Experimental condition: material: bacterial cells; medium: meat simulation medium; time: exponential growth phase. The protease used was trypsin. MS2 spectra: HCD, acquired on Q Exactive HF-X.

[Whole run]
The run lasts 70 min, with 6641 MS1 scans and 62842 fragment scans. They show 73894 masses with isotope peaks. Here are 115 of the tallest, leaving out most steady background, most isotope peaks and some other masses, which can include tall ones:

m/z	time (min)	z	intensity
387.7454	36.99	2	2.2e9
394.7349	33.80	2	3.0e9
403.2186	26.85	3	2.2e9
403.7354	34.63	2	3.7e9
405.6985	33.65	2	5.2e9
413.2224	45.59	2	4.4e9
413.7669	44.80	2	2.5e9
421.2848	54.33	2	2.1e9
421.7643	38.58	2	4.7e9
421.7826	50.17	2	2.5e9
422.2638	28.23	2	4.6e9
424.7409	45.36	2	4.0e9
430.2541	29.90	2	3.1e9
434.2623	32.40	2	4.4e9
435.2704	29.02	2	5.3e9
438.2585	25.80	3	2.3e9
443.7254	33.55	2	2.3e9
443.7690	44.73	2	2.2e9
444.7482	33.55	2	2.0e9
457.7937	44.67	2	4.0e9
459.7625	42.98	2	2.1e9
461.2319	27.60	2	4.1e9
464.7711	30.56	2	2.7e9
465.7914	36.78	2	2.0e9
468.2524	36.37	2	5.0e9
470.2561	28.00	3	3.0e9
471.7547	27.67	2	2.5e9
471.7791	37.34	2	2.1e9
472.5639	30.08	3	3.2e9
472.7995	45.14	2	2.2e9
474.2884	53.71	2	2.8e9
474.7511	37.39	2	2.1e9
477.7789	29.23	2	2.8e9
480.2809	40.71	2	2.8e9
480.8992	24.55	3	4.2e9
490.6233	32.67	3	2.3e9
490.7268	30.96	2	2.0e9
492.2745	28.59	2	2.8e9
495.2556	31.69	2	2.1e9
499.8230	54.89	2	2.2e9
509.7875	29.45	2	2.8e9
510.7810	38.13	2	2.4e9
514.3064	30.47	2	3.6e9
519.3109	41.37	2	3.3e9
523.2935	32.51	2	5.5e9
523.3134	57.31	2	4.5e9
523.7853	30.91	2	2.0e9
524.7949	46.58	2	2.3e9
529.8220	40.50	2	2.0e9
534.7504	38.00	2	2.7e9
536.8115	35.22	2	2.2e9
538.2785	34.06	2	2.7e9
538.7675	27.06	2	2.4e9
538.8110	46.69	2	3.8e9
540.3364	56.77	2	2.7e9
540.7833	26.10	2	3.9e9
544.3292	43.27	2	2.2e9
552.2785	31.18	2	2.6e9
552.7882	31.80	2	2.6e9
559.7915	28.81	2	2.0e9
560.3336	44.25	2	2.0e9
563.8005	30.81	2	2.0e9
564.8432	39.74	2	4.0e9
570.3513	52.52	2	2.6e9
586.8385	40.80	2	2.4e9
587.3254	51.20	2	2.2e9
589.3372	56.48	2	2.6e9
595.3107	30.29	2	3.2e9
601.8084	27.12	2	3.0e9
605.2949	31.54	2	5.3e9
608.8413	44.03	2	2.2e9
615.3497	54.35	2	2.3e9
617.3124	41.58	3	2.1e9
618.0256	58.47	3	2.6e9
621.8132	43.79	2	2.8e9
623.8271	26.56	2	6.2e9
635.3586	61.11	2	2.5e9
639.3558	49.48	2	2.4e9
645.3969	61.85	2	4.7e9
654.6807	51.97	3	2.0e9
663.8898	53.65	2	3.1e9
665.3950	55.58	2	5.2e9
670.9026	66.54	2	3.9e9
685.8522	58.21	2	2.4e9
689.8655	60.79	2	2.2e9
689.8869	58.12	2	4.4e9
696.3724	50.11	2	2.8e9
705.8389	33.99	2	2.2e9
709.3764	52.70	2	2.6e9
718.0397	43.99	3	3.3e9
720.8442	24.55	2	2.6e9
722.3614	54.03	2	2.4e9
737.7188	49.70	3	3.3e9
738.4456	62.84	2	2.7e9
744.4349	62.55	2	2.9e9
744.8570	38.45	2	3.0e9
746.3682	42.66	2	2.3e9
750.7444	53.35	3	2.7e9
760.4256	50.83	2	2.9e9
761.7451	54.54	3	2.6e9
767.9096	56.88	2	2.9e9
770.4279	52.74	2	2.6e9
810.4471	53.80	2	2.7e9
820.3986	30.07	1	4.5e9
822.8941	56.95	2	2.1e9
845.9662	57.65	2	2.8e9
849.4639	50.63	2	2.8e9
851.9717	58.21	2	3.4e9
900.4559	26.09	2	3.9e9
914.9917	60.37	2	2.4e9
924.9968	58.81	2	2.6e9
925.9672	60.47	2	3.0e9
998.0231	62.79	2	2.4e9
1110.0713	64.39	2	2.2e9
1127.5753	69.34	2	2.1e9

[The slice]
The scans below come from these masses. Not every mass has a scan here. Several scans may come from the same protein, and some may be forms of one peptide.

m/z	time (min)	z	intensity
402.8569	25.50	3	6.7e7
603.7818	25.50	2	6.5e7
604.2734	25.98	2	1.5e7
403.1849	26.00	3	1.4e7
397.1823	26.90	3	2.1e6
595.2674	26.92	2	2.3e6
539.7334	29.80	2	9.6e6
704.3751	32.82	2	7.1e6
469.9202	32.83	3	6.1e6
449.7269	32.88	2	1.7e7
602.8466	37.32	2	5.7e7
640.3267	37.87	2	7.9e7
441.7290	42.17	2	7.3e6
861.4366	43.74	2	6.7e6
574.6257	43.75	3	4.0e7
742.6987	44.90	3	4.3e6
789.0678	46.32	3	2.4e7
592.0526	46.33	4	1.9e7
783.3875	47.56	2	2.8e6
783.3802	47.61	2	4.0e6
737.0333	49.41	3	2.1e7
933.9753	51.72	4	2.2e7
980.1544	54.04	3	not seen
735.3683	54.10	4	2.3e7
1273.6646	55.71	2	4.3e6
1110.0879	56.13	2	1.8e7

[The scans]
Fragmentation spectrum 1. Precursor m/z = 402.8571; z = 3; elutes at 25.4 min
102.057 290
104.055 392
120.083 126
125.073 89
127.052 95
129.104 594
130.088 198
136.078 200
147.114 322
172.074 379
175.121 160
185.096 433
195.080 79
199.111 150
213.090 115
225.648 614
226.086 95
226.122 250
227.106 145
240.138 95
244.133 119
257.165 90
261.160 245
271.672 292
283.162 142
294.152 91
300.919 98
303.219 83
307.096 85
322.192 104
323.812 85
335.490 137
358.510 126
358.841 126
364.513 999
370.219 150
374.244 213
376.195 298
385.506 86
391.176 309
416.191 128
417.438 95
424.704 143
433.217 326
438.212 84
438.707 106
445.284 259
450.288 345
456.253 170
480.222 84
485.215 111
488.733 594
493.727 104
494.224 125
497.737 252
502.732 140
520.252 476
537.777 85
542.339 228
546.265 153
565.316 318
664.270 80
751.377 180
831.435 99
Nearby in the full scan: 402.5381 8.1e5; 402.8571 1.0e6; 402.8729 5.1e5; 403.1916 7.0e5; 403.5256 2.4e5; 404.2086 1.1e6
Candidate peptides:
* DPENGEDFRK (confidence 0.99)
Peak assignments: 147.114 is y1; 303.219 is y2; 450.288 is y3; 225.648 is y3 2+; 565.316 is y4; 283.162 is y4 2+; 751.377 is y6; 376.195 is y6 2+; 433.217 is y7 2+; 497.737 is y8 2+; 546.265 is y9 2+; 364.513 is y9 3+; 213.090 is b2; 129.104 is y1-H2O; 130.088 is y1-NH3; 424.704 is y7-NH3 2+; 488.733 is y8-H2O 2+; 195.080 is b2-H2O; 185.096 is a2; 102.057 is immonium E; 120.083 is immonium F
Probable second peptide in the scan: MDKSDSPALNK (3+), giving 261.160 is y2; 374.244 is y3; 445.284 is y4; 542.339 is y5; 664.270 is b6; 831.435 is y8

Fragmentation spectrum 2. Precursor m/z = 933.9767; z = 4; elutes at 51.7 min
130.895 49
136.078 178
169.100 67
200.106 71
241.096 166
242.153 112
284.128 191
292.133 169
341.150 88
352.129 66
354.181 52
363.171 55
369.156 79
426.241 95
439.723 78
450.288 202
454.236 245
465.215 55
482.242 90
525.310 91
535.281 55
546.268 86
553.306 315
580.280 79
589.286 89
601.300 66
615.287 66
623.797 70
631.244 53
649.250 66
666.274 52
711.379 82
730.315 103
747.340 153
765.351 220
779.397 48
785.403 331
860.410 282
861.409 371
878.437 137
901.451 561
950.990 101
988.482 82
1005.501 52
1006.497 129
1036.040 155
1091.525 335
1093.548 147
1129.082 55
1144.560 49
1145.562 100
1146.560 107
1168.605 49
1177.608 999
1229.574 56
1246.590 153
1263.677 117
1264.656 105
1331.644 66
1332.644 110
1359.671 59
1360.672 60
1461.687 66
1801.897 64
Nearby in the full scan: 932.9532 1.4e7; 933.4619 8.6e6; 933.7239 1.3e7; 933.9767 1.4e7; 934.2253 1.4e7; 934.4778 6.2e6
Candidate peptides:
* QAYSDTVLQNGSIPADGLVPEGLAKDPENGEDFRK with an M+2 precursor (confidence 0.90)
Peak assignments: 450.288 is y3; 1091.525 is y9; 546.268 is y9 2+; 1801.897 is y16; 901.451 is y16 2+; 601.300 is y16 3+; 950.990 is y17 2+; 1036.040 is y19 2+; 1093.548 is y20 2+; 1129.082 is y21 2+; 1177.608 is y22 2+; 785.403 is y22 3+; 200.106 is b2; 363.171 is b3; 765.351 is b7; 878.437 is b8; 1006.497 is b9; 779.397 is y14-H2O 2+; 1168.605 is y22-H2O 2+; 649.250 is b6-NH3; 747.340 is b7-H2O; 861.409 is b8-NH3; 988.482 is b9-H2O; 1246.590 is b12-H2O; 1359.671 is b13-H2O; 169.100 is int PA; 242.153 is int LQ; 284.128 is int PAD; 341.150 is int PEN; 454.236 is int PADGL; 553.306 is int PADGLV; 136.078 is immonium Y; 1360.672 is b13-H2O isotope

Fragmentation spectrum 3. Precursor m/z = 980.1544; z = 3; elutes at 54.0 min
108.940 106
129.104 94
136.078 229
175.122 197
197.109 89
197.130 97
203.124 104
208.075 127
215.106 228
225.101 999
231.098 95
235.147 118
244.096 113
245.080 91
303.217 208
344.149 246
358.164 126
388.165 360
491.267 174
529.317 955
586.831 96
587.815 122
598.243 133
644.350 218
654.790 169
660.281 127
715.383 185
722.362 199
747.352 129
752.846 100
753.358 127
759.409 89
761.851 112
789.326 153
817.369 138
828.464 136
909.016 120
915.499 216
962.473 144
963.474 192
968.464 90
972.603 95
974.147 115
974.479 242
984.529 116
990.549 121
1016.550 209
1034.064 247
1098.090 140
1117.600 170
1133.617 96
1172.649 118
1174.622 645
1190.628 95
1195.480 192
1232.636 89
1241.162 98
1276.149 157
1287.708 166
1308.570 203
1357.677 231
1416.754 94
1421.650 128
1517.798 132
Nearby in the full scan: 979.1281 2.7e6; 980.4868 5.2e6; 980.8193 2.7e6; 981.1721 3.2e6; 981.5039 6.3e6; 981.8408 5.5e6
Candidate peptides:
* SHYSNAEYDQLLTEIGTTSLADPEKR (confidence 0.99)
Peak assignments: 175.122 is y1; 303.217 is y2; 529.317 is y4; 715.383 is y6; 828.464 is y7; 915.499 is y8; 1016.550 is y9; 1117.600 is y10; 1174.622 is y11; 587.815 is y11 2+; 1287.708 is y12; 644.350 is y12 2+; 1416.754 is y13; 1517.798 is y14; 759.409 is y14 2+; 1232.636 is y22 2+; 1276.149 is y23 2+; 1357.677 is y24 2+; 225.101 is b2; 388.165 is b3; 660.281 is b6; 789.326 is b7; 1195.480 is b10; 598.243 is b10 2+; 1308.570 is b11; 654.790 is b11 2+; 1421.650 is b12; 761.851 is b13 2+; 752.846 is b13-H2O 2+; 817.369 is b14-H2O 2+; 197.109 is a2; 974.147 is precursor-H2O 3+; 974.479 is precursor-NH3 3+; 244.096 is int DQ; 136.078 is immonium Y

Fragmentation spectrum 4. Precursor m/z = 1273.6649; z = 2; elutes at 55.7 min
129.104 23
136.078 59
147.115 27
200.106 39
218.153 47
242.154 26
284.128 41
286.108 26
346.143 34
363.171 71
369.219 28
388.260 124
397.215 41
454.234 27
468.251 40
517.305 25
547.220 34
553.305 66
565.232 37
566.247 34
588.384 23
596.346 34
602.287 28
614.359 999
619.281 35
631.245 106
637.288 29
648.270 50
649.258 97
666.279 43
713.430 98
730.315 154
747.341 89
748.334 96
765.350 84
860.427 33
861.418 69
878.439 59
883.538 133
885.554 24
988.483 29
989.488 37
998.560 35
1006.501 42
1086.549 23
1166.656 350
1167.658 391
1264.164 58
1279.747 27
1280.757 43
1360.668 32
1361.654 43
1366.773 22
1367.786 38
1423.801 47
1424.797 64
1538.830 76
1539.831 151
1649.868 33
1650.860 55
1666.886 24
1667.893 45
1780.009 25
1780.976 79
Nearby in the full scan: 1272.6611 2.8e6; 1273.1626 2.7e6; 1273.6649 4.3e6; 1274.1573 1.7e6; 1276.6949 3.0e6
Candidate peptides:
* QAYSDTVLQN[Deamidated]GSIPADGLVPEGLAK with an M+2 precursor (confidence 0.90)
Peak assignments: 147.115 is y1; 218.153 is y2; 388.260 is y4; 517.305 is y5; 614.359 is y6; 713.430 is y7; 883.538 is y9; 998.560 is y10; 1166.656 is y12; 1279.747 is y13; 1366.773 is y14; 1423.801 is y15; 1538.830 is y16; 1666.886 is y17; 200.106 is b2; 363.171 is b3; 565.232 is b5; 666.279 is b6; 765.350 is b7; 878.439 is b8; 1006.501 is b9; 129.104 is y1-H2O; 596.346 is y6-H2O; 1649.868 is y17-NH3; 346.143 is b3-NH3; 547.220 is b5-H2O; 648.270 is b6-H2O; 649.258 is b6-NH3; 747.341 is b7-H2O; 860.427 is b8-H2O; 861.418 is b8-NH3; 988.483 is b9-H2O; 1360.668 is b13-H2O; 242.154 is int LQ; 284.128 is int PAD; 369.219 is int SIPA; 397.215 is int IPAD; 454.234 is int PADGL; 468.251 is int PEGLA; 553.305 is int PADGLV; 136.078 is immonium Y; 989.488 is b9-H2O isotope; 1167.658 is y12 isotope; 1280.757 is y13 isotope; 1367.786 is y14 isotope; 1424.797 is y15 isotope; 1539.831 is y16 isotope; 1650.860 is y17-NH3 isotope; 1667.893 is y17 isotope

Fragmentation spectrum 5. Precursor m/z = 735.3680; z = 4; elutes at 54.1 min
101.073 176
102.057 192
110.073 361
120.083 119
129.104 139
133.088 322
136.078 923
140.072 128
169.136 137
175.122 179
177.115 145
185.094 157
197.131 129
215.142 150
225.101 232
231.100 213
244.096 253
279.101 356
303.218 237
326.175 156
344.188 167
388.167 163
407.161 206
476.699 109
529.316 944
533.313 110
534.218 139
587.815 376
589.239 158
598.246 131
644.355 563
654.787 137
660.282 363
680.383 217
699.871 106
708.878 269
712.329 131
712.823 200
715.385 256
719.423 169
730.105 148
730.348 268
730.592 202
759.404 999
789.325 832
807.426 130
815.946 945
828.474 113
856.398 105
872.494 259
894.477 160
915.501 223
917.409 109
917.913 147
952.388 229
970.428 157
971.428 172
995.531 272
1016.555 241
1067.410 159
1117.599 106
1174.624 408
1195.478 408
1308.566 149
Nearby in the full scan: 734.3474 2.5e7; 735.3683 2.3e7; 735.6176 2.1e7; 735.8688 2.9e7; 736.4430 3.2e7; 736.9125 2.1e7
Same neutral mass as scan 3, at another charge and at about the same time. Recurring here: that scan's y7, y8, y9, y10, y11, y11 2+, y12 2+ and y14 2+.
Candidate peptides:
* SHYSNAEYDQLLTEIGTTSLADPEKR (confidence 0.99)
Peak assignments: 175.122 is y1; 303.218 is y2; 529.316 is y4; 715.385 is y6; 828.474 is y7; 915.501 is y8; 1016.555 is y9; 1117.599 is y10; 1174.624 is y11; 587.815 is y11 2+; 644.355 is y12 2+; 708.878 is y13 2+; 759.404 is y14 2+; 815.946 is y15 2+; 872.494 is y16 2+; 225.101 is b2; 388.167 is b3; 589.239 is b5; 660.282 is b6; 789.325 is b7; 952.388 is b8; 476.699 is b8 2+; 534.218 is b9 2+; 1195.478 is b10; 598.246 is b10 2+; 1308.566 is b11; 654.787 is b11 2+; 699.871 is y13-H2O 2+; 807.426 is y15-NH3 2+; 197.131 is int LT-H2O; 215.142 is int LT; 231.100 is int TE; 244.096 is int DQ; 279.101 is int YD; 326.175 is int LTE-H2O; 344.188 is int LTE; 407.161 is int YDQ; 101.073 is immonium Q; 102.057 is immonium E; 110.073 is immonium H; 136.078 is immonium Y

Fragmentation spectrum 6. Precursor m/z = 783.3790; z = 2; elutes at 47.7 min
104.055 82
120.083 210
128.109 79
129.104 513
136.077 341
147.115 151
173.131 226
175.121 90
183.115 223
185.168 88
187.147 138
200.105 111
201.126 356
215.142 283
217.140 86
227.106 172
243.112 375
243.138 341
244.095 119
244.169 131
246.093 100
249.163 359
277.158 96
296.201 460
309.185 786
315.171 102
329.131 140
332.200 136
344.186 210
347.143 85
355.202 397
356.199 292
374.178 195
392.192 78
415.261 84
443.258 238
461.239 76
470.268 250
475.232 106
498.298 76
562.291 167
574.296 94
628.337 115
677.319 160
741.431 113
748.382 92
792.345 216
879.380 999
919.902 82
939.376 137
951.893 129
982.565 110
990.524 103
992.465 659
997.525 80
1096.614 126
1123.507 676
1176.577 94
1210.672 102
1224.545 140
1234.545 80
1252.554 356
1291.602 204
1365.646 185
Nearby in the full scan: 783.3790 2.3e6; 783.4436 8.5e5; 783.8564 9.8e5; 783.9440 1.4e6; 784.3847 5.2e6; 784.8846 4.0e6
Candidate peptides:
* VTLEMLSDDTENAK (confidence 0.90)
Peak assignments: 147.115 is y1; 332.200 is y3; 461.239 is y4; 562.291 is y5; 677.319 is y6; 792.345 is y7; 879.380 is y8; 992.465 is y9; 1123.507 is y10; 1252.554 is y11; 1365.646 is y12; 201.126 is b2; 443.258 is b4; 574.296 is b5; 129.104 is y1-H2O; 315.171 is y3-NH3; 183.115 is b2-H2O; 296.201 is b3-H2O; 173.131 is a2; 415.261 is a4; 187.147 is int TL-CO; 215.142 is int TL; 243.138 is int LE; 244.095 is int EN; 344.186 is int TLE; 374.178 is int LEM; 475.232 is int TLEM; 104.055 is immonium M

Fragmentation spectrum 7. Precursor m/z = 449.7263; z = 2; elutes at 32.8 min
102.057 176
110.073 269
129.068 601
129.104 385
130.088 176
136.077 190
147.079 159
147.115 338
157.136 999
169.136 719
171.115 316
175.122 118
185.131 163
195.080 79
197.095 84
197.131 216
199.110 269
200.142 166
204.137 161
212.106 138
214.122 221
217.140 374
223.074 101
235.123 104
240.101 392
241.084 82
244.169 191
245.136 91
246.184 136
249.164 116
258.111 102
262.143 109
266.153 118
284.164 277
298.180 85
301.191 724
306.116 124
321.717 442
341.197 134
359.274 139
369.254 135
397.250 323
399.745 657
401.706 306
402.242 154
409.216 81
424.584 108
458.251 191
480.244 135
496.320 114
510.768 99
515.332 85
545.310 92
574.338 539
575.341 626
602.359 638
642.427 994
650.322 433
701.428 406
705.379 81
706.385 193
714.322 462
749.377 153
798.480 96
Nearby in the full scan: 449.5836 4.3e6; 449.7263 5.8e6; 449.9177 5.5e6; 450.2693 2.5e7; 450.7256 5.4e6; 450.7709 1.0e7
Candidate peptides:
* AISM[Oxidation]AFDK (confidence 0.50)
* ALSM[Oxidation]AFDK (confidence 0.50)
The I/L forms fit the peaks equally well.
Peak assignments (best match): 147.115 is y1; 262.143 is y2; 409.216 is y3; 714.322 is y6; 185.131 is b2; 129.104 is y1-H2O; 130.088 is y1-NH3; 650.322 is y6-CH4SO; 157.136 is a2; 244.169 is a3
Probable second peptide in the scan: TPVSITPGK (2+), giving 199.110 is b2; 204.137 is y2; 298.180 is b3; 301.191 is y3; 402.242 is y4; 602.359 is y6; 701.428 is y7; 798.480 is y8

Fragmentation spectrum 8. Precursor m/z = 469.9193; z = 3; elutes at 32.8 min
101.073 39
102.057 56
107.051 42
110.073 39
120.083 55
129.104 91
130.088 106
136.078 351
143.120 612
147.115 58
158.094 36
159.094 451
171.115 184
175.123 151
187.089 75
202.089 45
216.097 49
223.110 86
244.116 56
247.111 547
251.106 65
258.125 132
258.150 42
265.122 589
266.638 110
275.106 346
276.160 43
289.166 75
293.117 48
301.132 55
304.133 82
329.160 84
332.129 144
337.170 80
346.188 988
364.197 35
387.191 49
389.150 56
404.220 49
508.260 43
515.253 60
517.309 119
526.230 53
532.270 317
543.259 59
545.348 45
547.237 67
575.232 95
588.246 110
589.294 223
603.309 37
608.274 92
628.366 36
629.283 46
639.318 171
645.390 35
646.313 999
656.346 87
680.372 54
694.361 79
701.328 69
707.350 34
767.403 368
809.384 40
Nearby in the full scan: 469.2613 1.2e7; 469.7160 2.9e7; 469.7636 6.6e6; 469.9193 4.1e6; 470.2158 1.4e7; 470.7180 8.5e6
Candidate peptides: no peptide assigned

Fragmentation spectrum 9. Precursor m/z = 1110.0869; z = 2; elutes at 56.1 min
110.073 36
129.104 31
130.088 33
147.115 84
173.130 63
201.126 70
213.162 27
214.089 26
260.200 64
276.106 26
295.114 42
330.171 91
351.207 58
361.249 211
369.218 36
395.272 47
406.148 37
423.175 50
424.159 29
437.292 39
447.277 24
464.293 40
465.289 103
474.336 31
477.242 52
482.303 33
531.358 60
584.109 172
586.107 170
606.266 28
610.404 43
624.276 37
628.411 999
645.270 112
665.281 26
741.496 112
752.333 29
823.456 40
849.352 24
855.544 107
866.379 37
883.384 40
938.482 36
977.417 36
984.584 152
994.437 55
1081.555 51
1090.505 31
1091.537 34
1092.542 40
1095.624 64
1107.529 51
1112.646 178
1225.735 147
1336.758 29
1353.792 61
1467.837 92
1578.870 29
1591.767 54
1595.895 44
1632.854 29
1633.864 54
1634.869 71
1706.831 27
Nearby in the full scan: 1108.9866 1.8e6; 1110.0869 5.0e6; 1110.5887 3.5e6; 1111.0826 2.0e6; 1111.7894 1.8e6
Candidate peptides:
* SLEFM[Oxidation]QNQLQENLPGLTIK (confidence 0.99)
Peak assignments: 147.115 is y1; 260.200 is y2; 361.249 is y3; 474.336 is y4; 531.358 is y5; 628.411 is y6; 741.496 is y7; 855.544 is y8; 984.584 is y9; 1112.646 is y10; 1225.735 is y11; 1353.792 is y12; 1467.837 is y13; 1595.895 is y14; 201.126 is b2; 330.171 is b3; 477.242 is b4; 624.276 is b5; 752.333 is b6; 866.379 is b7; 994.437 is b8; 1107.529 is b9; 1591.767 is b13; 129.104 is y1-H2O; 130.088 is y1-NH3; 610.404 is y6-H2O; 1095.624 is y10-NH3; 1336.758 is y12-NH3; 1578.870 is y14-NH3; 606.266 is b5-H2O; 849.352 is b7-NH3; 977.417 is b8-NH3; 1090.505 is b9-NH3; 173.130 is a2; 276.106 is int M[Oxidation]Q; 295.114 is int FM[Oxidation]; 369.218 is int PGLT; 406.148 is int EFM[Oxidation]-H2O; 423.175 is int FM[Oxidation]Q; 424.159 is int EFM[Oxidation]; 482.303 is int PGLTI

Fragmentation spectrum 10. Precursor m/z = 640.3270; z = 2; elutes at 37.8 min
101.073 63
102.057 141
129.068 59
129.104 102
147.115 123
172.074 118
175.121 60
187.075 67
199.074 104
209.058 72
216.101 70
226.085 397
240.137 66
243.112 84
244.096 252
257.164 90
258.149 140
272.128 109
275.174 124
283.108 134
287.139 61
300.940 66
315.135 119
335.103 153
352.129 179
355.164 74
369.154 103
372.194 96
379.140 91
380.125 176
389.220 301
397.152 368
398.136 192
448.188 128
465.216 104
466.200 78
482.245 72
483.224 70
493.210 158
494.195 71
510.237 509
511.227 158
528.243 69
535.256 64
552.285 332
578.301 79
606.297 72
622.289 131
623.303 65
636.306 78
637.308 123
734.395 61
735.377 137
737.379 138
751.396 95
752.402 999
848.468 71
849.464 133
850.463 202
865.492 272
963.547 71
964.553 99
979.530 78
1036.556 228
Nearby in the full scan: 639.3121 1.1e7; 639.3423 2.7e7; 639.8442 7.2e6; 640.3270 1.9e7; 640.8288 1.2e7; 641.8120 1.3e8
Candidate peptides:
* ENGNLLSYNQK (confidence 0.99)
Peak assignments: 147.115 is y1; 275.174 is y2; 389.220 is y3; 552.285 is y4; 752.402 is y6; 865.492 is y7; 979.530 is y8; 1036.556 is y9; 244.096 is b2; 528.243 is b5; 129.104 is y1-H2O; 257.164 is y2-H2O; 258.149 is y2-NH3; 372.194 is y3-NH3; 535.256 is y4-NH3; 622.289 is y5-NH3; 734.395 is y6-H2O; 735.377 is y6-NH3; 848.468 is y7-NH3; 226.085 is b2-H2O; 283.108 is b3-H2O; 397.152 is b4-H2O; 398.136 is b4-NH3; 510.237 is b5-H2O; 511.227 is b5-NH3; 102.057 is a1; 216.101 is a2; 172.074 is int NG; 243.112 is int NQ; 493.210 is int SYNQ; 101.073 is immonium Q

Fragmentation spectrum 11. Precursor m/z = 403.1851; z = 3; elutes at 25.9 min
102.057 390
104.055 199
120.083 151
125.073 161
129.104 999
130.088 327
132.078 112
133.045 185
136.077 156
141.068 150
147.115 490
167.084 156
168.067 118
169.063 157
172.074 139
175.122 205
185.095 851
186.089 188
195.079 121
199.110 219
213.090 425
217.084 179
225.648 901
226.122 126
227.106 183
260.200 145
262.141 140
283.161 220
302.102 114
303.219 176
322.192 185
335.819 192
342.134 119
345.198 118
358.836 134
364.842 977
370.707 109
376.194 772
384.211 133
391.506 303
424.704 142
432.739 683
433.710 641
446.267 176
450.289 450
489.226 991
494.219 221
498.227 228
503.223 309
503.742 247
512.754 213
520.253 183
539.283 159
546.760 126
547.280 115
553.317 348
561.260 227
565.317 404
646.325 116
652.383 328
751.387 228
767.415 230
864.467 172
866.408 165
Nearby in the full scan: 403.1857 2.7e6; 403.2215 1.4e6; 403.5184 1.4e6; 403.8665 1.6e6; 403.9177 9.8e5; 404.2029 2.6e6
Compared with scan 1, the neutral mass is about 0.98 Da heavier. The peaks in common include that scan's y1, y2, y3, y3 2+, y4, y4 2+, y6 and y6 2+. Moved by the same mass, divided by the ion's charge: that scan's y7 2+ to 433.710, y8 2+ to 498.227, y9 2+ to 546.760, y9 3+ to 364.842.
Candidate peptides:
* DPEN[Deamidated]GEDFRK (confidence 0.99)
Peak assignments: 147.115 is y1; 303.219 is y2; 450.289 is y3; 225.648 is y3 2+; 565.317 is y4; 283.161 is y4 2+; 751.387 is y6; 376.194 is y6 2+; 866.408 is y7; 433.710 is y7 2+; 498.227 is y8 2+; 546.760 is y9 2+; 364.842 is y9 3+; 213.090 is b2; 342.134 is b3; 129.104 is y1-H2O; 130.088 is y1-NH3; 424.704 is y7-H2O 2+; 489.226 is y8-H2O 2+; 195.079 is b2-H2O; 185.095 is a2; 199.110 is int PE-CO; 227.106 is int PE; 302.102 is int EN[Deamidated]G; 102.057 is immonium E; 120.083 is immonium F

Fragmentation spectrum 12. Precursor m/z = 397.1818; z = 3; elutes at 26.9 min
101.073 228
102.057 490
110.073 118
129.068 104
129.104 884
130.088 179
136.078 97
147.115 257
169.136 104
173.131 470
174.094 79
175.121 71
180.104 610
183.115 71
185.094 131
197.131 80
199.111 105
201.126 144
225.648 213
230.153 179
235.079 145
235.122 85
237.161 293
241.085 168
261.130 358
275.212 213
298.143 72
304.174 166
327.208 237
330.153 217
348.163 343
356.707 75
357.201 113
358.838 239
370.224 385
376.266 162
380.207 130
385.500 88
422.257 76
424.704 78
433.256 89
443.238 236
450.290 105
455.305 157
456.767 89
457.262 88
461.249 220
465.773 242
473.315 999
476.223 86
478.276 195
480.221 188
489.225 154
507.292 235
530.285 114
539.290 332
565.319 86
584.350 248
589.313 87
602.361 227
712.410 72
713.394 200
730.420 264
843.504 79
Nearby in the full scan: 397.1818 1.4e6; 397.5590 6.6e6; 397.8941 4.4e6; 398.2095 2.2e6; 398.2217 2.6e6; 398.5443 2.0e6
Candidate peptides:
* DPEN[Ammonia-loss]GEDFRK (confidence 0.40)
* none of these (confidence 0.60)
Peak assignments: 147.115 is y1; 450.290 is y3; 225.648 is y3 2+; 565.319 is y4; 424.704 is y7 2+; 489.225 is y8 2+; 358.838 is y9 3+; 129.104 is y1-H2O; 130.088 is y1-NH3; 480.221 is y8-H2O 2+; 185.094 is a2; 102.057 is immonium E

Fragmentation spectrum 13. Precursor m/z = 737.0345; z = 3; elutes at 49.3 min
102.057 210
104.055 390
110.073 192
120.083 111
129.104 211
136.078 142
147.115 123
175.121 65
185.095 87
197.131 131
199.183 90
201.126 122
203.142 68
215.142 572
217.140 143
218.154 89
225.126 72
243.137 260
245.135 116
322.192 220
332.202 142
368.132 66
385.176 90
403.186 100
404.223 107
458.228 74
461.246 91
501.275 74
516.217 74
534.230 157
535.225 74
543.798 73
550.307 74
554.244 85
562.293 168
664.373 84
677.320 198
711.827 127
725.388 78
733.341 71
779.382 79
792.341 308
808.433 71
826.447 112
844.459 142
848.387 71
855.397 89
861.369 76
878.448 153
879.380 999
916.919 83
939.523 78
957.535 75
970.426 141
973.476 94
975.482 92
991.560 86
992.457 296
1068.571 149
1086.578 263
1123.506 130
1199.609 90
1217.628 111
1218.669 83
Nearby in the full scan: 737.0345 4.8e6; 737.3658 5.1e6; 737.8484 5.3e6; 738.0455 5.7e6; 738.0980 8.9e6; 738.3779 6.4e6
Relative to scan 6, the neutral mass is about 643.34 Da heavier. The peaks in common include scan 6's y3, y4, y5, y6, y7, y8, y9 and y10. Moved by the same mass: that scan's b2 to 844.459 (b8 here), b4 to 1086.578 (b10 here), b5 to 1217.628 (b11 here).
Candidate peptides:
* EIGTDKVTLEMLSDDTENAK (confidence 0.99)
Peak assignments: 147.115 is y1; 218.154 is y2; 332.202 is y3; 461.246 is y4; 562.293 is y5; 677.320 is y6; 792.341 is y7; 879.380 is y8; 992.457 is y9; 1123.506 is y10; 243.137 is b2; 844.459 is b8; 957.535 is b9; 1086.578 is b10; 543.798 is b10 2+; 1217.628 is b11; 129.104 is y1-H2O; 201.126 is y2-NH3; 861.369 is y8-H2O; 975.482 is y18-NH3 2+; 225.126 is b2-H2O; 725.388 is b7-H2O; 826.447 is b8-H2O; 939.523 is b9-H2O; 1068.571 is b10-H2O; 1199.609 is b11-H2O; 102.057 is a1; 215.142 is a2; 217.140 is int ML-CO; 245.135 is int ML; 104.055 is immonium M

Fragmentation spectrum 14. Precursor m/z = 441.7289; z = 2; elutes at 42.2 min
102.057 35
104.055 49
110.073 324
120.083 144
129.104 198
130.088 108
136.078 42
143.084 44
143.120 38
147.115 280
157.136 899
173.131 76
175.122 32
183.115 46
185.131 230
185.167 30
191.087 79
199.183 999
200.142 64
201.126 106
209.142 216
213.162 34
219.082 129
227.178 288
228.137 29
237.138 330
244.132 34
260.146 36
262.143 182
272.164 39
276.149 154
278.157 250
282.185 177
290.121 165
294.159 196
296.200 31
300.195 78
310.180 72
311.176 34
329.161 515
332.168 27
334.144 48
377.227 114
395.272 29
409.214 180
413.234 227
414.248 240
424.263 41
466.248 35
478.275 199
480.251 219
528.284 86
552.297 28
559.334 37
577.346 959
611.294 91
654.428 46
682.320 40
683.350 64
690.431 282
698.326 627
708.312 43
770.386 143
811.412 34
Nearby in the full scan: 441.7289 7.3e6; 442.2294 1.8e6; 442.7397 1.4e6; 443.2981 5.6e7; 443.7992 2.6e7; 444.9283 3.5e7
Candidate peptides:
* AISMAFDK (confidence 0.50)
* ALSMAFDK (confidence 0.50)
The I/L forms fit the peaks equally well.
Peak assignments (best match): 147.115 is y1; 262.143 is y2; 409.214 is y3; 480.251 is y4; 611.294 is y5; 698.326 is y6; 811.412 is y7; 185.131 is b2; 272.164 is b3; 129.104 is y1-H2O; 130.088 is y1-NH3; 244.132 is y2-H2O; 157.136 is a2; 290.121 is int SMA; 332.168 is int ISM; 334.144 is int AFD; 104.055 is immonium M; 120.083 is immonium F

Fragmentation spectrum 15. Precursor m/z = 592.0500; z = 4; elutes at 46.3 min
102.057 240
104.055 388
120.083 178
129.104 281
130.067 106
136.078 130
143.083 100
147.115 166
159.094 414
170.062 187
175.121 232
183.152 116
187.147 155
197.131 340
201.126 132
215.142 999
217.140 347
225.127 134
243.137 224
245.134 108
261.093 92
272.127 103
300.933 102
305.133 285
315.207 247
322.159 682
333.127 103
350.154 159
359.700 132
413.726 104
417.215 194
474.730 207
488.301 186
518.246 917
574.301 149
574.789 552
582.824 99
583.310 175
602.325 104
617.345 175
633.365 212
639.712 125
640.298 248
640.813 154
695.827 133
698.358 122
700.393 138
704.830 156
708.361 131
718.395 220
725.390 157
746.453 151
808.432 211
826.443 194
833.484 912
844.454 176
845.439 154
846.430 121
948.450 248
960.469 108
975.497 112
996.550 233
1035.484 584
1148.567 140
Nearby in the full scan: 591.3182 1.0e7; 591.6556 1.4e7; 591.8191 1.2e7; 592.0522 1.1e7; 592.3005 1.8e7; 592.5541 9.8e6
Against scan 13, this peptide measures about 156.09 Da heavier. The peaks in common include scan 13's b2 and b8. Shifted by that mass: scan 13's y3 to 488.301 (y4 here), y4 to 617.345 (y5 here), y5 to 718.395 (y6 here), y7 to 948.450 (y8 here), y8 to 1035.484 (y9 here).
Candidate peptides:
* EIGTDKVTLEMLSDDTENAKR (confidence 0.99)
Peak assignments: 175.121 is y1; 488.301 is y4; 617.345 is y5; 718.395 is y6; 359.700 is y6 2+; 417.215 is y7 2+; 948.450 is y8; 474.730 is y8 2+; 1035.484 is y9; 518.246 is y9 2+; 1148.567 is y10; 574.789 is y10 2+; 704.830 is y12 2+; 708.361 is y19 3+; 243.137 is b2; 844.454 is b8; 695.827 is y12-H2O 2+; 225.127 is b2-H2O; 725.390 is b7-H2O; 826.443 is b8-H2O; 413.726 is b8-H2O 2+; 102.057 is a1; 215.142 is a2; 201.126 is int VT; 217.140 is int ML-CO; 245.134 is int ML; 261.093 is int EM; 104.055 is immonium M

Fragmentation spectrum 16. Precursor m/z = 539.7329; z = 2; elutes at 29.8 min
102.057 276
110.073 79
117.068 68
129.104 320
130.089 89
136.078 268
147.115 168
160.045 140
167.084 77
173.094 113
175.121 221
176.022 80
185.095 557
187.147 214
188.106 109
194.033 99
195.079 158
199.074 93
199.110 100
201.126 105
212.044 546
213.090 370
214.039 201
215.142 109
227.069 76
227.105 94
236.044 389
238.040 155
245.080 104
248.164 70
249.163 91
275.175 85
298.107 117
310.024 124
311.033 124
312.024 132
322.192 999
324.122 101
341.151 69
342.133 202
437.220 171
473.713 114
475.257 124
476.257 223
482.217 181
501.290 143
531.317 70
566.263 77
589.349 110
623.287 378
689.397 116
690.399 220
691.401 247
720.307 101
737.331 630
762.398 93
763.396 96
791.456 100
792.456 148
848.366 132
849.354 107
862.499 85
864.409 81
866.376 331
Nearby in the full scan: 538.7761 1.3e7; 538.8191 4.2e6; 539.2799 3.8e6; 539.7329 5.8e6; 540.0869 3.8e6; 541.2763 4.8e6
Compared with scan 1, the neutral mass is about 128.10 Da lighter. Recurring here: scan 1's b2. Shifted by that mass, divided by the ion's charge: scan 1's y2 to 175.121 (y1 here), y3 to 322.192 (y2 here), y4 to 437.220 (y3 here), y6 to 623.287 (y5 here), y9 2+ to 482.217 (y8 2+ here).
Candidate peptides:
* DPENGEDFR (confidence 0.99)
Peak assignments: 175.121 is y1; 322.192 is y2; 437.220 is y3; 566.263 is y4; 623.287 is y5; 737.331 is y6; 866.376 is y7; 482.217 is y8 2+; 213.090 is b2; 342.133 is b3; 720.307 is y6-NH3; 848.366 is y7-H2O; 849.354 is y7-NH3; 195.079 is b2-H2O; 324.122 is b3-H2O; 185.095 is a2; 199.110 is int PE-CO; 227.069 is int ED-H2O; 227.105 is int PE; 245.080 is int ED; 341.151 is int PEN; 102.057 is immonium E

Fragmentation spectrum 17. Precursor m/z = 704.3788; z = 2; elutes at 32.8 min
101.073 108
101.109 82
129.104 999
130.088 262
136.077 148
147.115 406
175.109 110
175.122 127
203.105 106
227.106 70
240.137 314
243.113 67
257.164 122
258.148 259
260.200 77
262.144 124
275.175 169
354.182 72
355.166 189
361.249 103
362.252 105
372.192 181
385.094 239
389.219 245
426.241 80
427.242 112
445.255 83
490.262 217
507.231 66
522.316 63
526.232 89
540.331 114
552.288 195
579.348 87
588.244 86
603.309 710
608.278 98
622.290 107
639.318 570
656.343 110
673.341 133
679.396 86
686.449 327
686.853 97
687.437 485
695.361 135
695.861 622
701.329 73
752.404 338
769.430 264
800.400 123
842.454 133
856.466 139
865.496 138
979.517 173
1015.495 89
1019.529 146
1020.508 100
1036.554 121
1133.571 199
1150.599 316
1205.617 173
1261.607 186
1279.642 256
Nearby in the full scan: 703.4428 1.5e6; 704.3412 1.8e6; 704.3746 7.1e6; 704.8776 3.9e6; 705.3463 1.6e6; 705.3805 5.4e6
Compared with scan 10, the neutral mass is about 128.10 Da heavier. Shared peaks include scan 10's y1, y2, y3, y4, y6, y7 and y9. Shifted by that mass: scan 10's b2 to 372.192 (b3 here), b5 to 656.343 (b6 here).
Candidate peptides:
* KENGNLLSYNQK (confidence 0.90)
Peak assignments: 147.115 is y1; 275.175 is y2; 389.219 is y3; 552.288 is y4; 639.318 is y5; 752.404 is y6; 865.496 is y7; 1036.554 is y9; 1150.599 is y10; 1279.642 is y11; 258.148 is b2; 372.192 is b3; 656.343 is b6; 769.430 is b7; 856.466 is b8; 1019.529 is b9; 1133.571 is b10; 129.104 is y1-H2O; 130.088 is y1-NH3; 257.164 is y2-H2O; 622.290 is y5-NH3; 240.137 is b2-H2O; 354.182 is b3-H2O; 355.166 is b3-NH3; 526.232 is b5-NH3; 101.109 is a1; 695.861 is precursor-NH3 2+; 243.113 is int NQ; 101.073 is immonium Q; 136.077 is immonium Y

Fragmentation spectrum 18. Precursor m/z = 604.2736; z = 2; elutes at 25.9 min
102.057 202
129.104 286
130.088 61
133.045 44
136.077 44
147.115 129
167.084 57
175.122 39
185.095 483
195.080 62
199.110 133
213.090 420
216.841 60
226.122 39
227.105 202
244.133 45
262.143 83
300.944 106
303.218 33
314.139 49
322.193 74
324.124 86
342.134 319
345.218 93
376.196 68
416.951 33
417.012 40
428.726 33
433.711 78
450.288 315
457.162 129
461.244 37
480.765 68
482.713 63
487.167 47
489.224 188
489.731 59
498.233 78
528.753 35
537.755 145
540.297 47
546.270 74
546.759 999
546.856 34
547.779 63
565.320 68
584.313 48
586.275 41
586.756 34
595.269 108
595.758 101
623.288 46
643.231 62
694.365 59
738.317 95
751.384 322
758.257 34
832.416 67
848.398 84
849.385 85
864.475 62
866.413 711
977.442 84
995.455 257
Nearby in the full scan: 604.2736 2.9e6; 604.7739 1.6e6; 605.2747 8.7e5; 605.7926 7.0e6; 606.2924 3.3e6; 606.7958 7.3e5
The same neutral mass as scan 11, in a different charge state and at about the same time. The peaks in common include scan 11's y3, y4, y6, y6 2+, y7, y7 2+, y8 2+ and y9 2+.
Candidate peptides:
* DPEN[Deamidated]GEDFRK (confidence 0.99)
Peak assignments: 147.115 is y1; 303.218 is y2; 450.288 is y3; 565.320 is y4; 694.365 is y5; 751.384 is y6; 376.196 is y6 2+; 866.413 is y7; 433.711 is y7 2+; 995.455 is y8; 498.233 is y8 2+; 546.759 is y9 2+; 213.090 is b2; 342.134 is b3; 457.162 is b4; 643.231 is b6; 758.257 is b7; 129.104 is y1-H2O; 130.088 is y1-NH3; 848.398 is y7-H2O; 849.385 is y7-NH3; 977.442 is y8-H2O; 489.224 is y8-H2O 2+; 537.755 is y9-H2O 2+; 195.080 is b2-H2O; 324.124 is b3-H2O; 185.095 is a2; 314.139 is a3; 595.269 is precursor-H2O 2+; 595.758 is precursor-NH3 2+; 199.110 is int PE-CO; 227.105 is int PE; 102.057 is immonium E

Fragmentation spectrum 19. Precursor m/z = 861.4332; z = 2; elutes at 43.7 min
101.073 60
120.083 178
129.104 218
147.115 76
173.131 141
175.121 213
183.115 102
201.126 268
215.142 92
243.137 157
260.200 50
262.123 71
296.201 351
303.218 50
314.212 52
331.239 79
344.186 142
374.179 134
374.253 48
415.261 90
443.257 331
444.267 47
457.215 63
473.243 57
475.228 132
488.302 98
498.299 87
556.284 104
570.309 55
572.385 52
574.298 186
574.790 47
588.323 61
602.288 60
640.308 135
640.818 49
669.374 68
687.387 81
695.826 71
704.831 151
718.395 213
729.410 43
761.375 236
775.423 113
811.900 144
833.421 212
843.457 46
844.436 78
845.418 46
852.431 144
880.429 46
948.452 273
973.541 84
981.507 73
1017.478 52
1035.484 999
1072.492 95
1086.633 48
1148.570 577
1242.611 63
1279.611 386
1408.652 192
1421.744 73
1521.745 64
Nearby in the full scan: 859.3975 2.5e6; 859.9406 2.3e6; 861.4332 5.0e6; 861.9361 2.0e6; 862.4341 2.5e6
Relative to scan 6, the neutral mass is about 156.11 Da heavier. Shared peaks include that scan's b2, b4 and b5. Shifted by that mass: that scan's y1 to 303.218 (y2 here), y3 to 488.302 (y4 here), y5 to 718.395 (y6 here), y6 to 833.421 (y7 here), y7 to 948.452 (y8 here).
Candidate peptides:
* VTLEMLSDDTENAKR (confidence 0.99)
Peak assignments: 175.121 is y1; 303.218 is y2; 374.253 is y3; 488.302 is y4; 718.395 is y6; 833.421 is y7; 948.452 is y8; 1035.484 is y9; 1148.570 is y10; 574.790 is y10 2+; 1279.611 is y11; 640.308 is y11 2+; 1408.652 is y12; 704.831 is y12 2+; 1521.745 is y13; 761.375 is y13 2+; 811.900 is y14 2+; 201.126 is b2; 314.212 is b3; 443.257 is b4; 574.298 is b5; 687.387 is b6; 1017.478 is y9-H2O; 695.826 is y12-H2O 2+; 183.115 is b2-H2O; 296.201 is b3-H2O; 556.284 is b5-H2O; 669.374 is b6-H2O; 173.131 is a2; 415.261 is a4; 852.431 is precursor-H2O 2+; 215.142 is int TL; 243.137 is int LE; 344.186 is int TLE; 374.179 is int LEM; 475.228 is int TLEM

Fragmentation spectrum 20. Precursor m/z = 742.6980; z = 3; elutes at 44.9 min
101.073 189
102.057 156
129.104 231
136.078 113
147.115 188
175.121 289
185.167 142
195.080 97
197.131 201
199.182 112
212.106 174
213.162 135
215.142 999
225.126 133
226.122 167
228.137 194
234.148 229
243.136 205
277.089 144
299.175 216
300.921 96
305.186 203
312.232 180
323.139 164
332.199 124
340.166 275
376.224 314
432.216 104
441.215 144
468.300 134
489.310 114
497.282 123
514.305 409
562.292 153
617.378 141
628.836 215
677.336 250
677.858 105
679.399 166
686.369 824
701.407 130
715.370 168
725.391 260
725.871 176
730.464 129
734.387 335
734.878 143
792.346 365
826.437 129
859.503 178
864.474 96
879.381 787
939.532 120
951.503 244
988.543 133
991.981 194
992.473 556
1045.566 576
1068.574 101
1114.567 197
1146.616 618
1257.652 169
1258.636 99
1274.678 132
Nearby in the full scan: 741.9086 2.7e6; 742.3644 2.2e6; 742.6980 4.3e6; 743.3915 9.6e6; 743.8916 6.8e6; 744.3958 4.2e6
Candidate peptides:
* EIGTDKVTLEM[Oxidation]LSDDTENAK with an M+1 precursor (confidence 0.90)
Peak assignments: 147.115 is y1; 332.199 is y3; 562.292 is y5; 792.346 is y7; 879.381 is y8; 992.473 is y9; 991.981 is y18 2+; 243.136 is b2; 129.104 is y1-H2O; 225.126 is b2-H2O; 725.391 is b7-H2O; 826.437 is b8-H2O; 939.532 is b9-H2O; 1068.574 is b10-H2O; 102.057 is a1; 215.142 is a2

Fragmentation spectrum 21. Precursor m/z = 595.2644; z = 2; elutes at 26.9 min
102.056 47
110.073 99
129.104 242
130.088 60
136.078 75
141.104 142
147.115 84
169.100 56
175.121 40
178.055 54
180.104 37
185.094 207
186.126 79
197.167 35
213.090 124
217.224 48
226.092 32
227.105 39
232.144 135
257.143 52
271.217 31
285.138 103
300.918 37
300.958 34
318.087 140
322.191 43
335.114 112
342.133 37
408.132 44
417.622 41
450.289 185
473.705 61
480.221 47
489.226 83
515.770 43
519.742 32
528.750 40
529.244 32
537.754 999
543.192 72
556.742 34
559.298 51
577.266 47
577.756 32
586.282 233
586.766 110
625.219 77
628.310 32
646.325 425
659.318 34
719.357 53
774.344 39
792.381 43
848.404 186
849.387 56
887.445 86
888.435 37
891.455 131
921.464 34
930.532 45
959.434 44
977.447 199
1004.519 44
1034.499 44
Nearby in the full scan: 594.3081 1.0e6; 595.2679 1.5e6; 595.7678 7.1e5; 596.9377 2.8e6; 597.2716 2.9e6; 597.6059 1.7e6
Compared with scan 1, this peptide measures about 17.04 Da lighter. Shared peaks include scan 1's b2, y1 and y3. Shifted by that mass, divided by the ion's charge: that scan's y8 2+ to 489.226, y9 2+ to 537.754.
Candidate peptides:
* DPEN[Ammonia-loss]GEDFRK (confidence 0.65)
* none of these (confidence 0.35)
Peak assignments: 147.115 is y1; 450.289 is y3; 848.404 is y7; 977.447 is y8; 489.226 is y8 2+; 537.754 is y9 2+; 213.090 is b2; 342.133 is b3; 625.219 is b6; 129.104 is y1-H2O; 130.088 is y1-NH3; 959.434 is y8-H2O; 480.221 is y8-H2O 2+; 528.750 is y9-H2O 2+; 529.244 is y9-NH3 2+; 185.094 is a2; 102.056 is immonium E

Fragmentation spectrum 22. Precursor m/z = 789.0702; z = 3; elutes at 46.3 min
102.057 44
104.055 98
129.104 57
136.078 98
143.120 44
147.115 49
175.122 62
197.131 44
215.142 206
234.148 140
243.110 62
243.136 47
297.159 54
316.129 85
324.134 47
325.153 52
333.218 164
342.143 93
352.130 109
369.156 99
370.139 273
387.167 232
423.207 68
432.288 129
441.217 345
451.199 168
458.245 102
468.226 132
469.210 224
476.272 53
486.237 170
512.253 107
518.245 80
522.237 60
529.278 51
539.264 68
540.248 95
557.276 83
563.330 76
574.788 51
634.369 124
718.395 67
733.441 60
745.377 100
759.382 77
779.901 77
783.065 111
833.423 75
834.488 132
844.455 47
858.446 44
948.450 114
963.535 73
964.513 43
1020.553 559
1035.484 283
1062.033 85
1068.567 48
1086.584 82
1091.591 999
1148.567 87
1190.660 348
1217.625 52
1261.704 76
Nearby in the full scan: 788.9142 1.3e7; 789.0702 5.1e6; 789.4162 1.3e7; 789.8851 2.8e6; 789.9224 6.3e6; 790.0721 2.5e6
The same neutral mass as scan 15, in a different charge state and at about the same time. Shared peaks include scan 15's b8, y1, y6, y8, y9, y9 2+, y10 and y10 2+.
Candidate peptides:
* EIGTDKVTLEMLSDDTENAKR (confidence 0.90)
Peak assignments: 175.122 is y1; 718.395 is y6; 833.423 is y7; 948.450 is y8; 1035.484 is y9; 518.245 is y9 2+; 1148.567 is y10; 574.788 is y10 2+; 1062.033 is y19 2+; 243.136 is b2; 844.455 is b8; 1086.584 is b10; 1217.625 is b11; 1068.567 is b10-H2O; 102.057 is a1; 215.142 is a2; 783.065 is precursor-H2O 3+; 104.055 is immonium M

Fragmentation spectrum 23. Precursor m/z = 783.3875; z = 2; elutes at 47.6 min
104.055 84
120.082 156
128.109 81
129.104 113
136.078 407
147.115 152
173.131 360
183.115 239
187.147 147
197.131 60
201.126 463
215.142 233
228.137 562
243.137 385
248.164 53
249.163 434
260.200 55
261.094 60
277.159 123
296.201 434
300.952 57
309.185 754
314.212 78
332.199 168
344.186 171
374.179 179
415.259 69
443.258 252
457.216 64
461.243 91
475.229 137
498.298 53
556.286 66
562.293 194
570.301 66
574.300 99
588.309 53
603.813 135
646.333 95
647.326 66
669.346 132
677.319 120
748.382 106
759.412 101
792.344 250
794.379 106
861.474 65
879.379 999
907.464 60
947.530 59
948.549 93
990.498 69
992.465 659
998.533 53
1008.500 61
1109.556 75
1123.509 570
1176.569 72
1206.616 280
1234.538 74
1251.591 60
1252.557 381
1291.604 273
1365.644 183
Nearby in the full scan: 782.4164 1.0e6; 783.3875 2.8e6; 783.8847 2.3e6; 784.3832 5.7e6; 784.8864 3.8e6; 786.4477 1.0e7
Same precursor as scan 6 and at about the same time. Shared peaks include that scan's y5, y6, y7, y8, y9, y10, y11 and y12.
Candidate peptides:
* VTLEMLSDDTENAK (confidence 0.90)
Peak assignments: 147.115 is y1; 332.199 is y3; 461.243 is y4; 562.293 is y5; 677.319 is y6; 792.344 is y7; 879.379 is y8; 992.465 is y9; 1123.509 is y10; 1252.557 is y11; 1365.644 is y12; 201.126 is b2; 314.212 is b3; 443.258 is b4; 574.300 is b5; 129.104 is y1-H2O; 1234.538 is y11-H2O; 183.115 is b2-H2O; 296.201 is b3-H2O; 556.286 is b5-H2O; 173.131 is a2; 415.259 is a4; 187.147 is int TL-CO; 197.131 is int TL-H2O; 215.142 is int TL; 243.137 is int LE; 261.094 is int EM; 344.186 is int TLE; 374.179 is int LEM; 475.229 is int TLEM; 104.055 is immonium M

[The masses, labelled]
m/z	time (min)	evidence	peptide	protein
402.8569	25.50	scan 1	DPENGEDFRK	Peptide ABC transporter substrate-binding protein (A0AAW9JWV7)
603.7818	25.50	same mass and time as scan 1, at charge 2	DPENGEDFRK	Peptide ABC transporter substrate-binding protein (A0AAW9JWV7)
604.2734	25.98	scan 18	DPEN[Deamidated]GEDFRK	Peptide ABC transporter substrate-binding protein (A0AAW9JWV7)
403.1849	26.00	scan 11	DPEN[Deamidated]GEDFRK	Peptide ABC transporter substrate-binding protein (A0AAW9JWV7)
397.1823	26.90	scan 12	DPEN[Ammonia-loss]GEDFRK (only a guess)	Peptide ABC transporter substrate-binding protein (A0AAW9JWV7), if the peptide is right
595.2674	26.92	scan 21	DPEN[Ammonia-loss]GEDFRK (uncertain)	Peptide ABC transporter substrate-binding protein (A0AAW9JWV7), if the peptide is right
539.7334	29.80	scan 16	DPENGEDFR	Peptide ABC transporter substrate-binding protein (A0AAW9JWV7)
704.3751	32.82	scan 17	KENGNLLSYNQK	Peptide ABC transporter substrate-binding protein (A0AAW9JWV7)
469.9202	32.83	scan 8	unlabelled	-
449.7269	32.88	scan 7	AISM[Oxidation]AFDK (I or L uncertain)	Peptide ABC transporter substrate-binding protein (A0AAW9JWV7)
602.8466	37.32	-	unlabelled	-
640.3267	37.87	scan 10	ENGNLLSYNQK	Peptide ABC transporter substrate-binding protein (A0AAW9JWV7)
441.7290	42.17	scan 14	AISMAFDK (I or L uncertain)	Peptide ABC transporter substrate-binding protein (A0AAW9JWV7)
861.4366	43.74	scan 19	VTLEMLSDDTENAKR	Peptide ABC transporter substrate-binding protein (A0AAW9JWV7)
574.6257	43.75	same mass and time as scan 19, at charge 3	VTLEMLSDDTENAKR	Peptide ABC transporter substrate-binding protein (A0AAW9JWV7)
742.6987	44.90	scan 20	EIGTDKVTLEM[Oxidation]LSDDTENAK with an M+1 precursor	Peptide ABC transporter substrate-binding protein (A0AAW9JWV7)
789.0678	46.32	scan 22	EIGTDKVTLEMLSDDTENAKR	Peptide ABC transporter substrate-binding protein (A0AAW9JWV7)
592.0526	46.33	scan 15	EIGTDKVTLEMLSDDTENAKR	Peptide ABC transporter substrate-binding protein (A0AAW9JWV7)
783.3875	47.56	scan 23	VTLEMLSDDTENAK	Peptide ABC transporter substrate-binding protein (A0AAW9JWV7)
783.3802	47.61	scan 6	VTLEMLSDDTENAK	Peptide ABC transporter substrate-binding protein (A0AAW9JWV7)
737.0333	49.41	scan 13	EIGTDKVTLEMLSDDTENAK	Peptide ABC transporter substrate-binding protein (A0AAW9JWV7)
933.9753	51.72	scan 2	QAYSDTVLQNGSIPADGLVPEGLAKDPENGEDFRK with an M+2 precursor	Peptide ABC transporter substrate-binding protein (A0AAW9JWV7)
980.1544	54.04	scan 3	SHYSNAEYDQLLTEIGTTSLADPEKR	Peptide ABC transporter substrate-binding protein (A0AAW9JWV7)
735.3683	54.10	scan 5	SHYSNAEYDQLLTEIGTTSLADPEKR	Peptide ABC transporter substrate-binding protein (A0AAW9JWV7)
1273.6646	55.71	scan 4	QAYSDTVLQN[Deamidated]GSIPADGLVPEGLAK with an M+2 precursor	Peptide ABC transporter substrate-binding protein (A0AAW9JWV7)
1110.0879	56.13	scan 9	SLEFM[Oxidation]QNQLQENLPGLTIK	Peptide ABC transporter substrate-binding protein (A0AAW9JWV7)

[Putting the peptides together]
- Scans 1, 2, 3, 4, 5, 6, 7, 9, 10, 11, 13, 14, 15, 16, 17, 18, 19, 20, 22 and 23: 13 peptides of Peptide ABC transporter substrate-binding protein (RAK27_15790, A0AAW9JWV7). These scans cover residues 330-383, 395-434 and 482-507 of its 562 residues. Scans 12 and 21 may belong here too.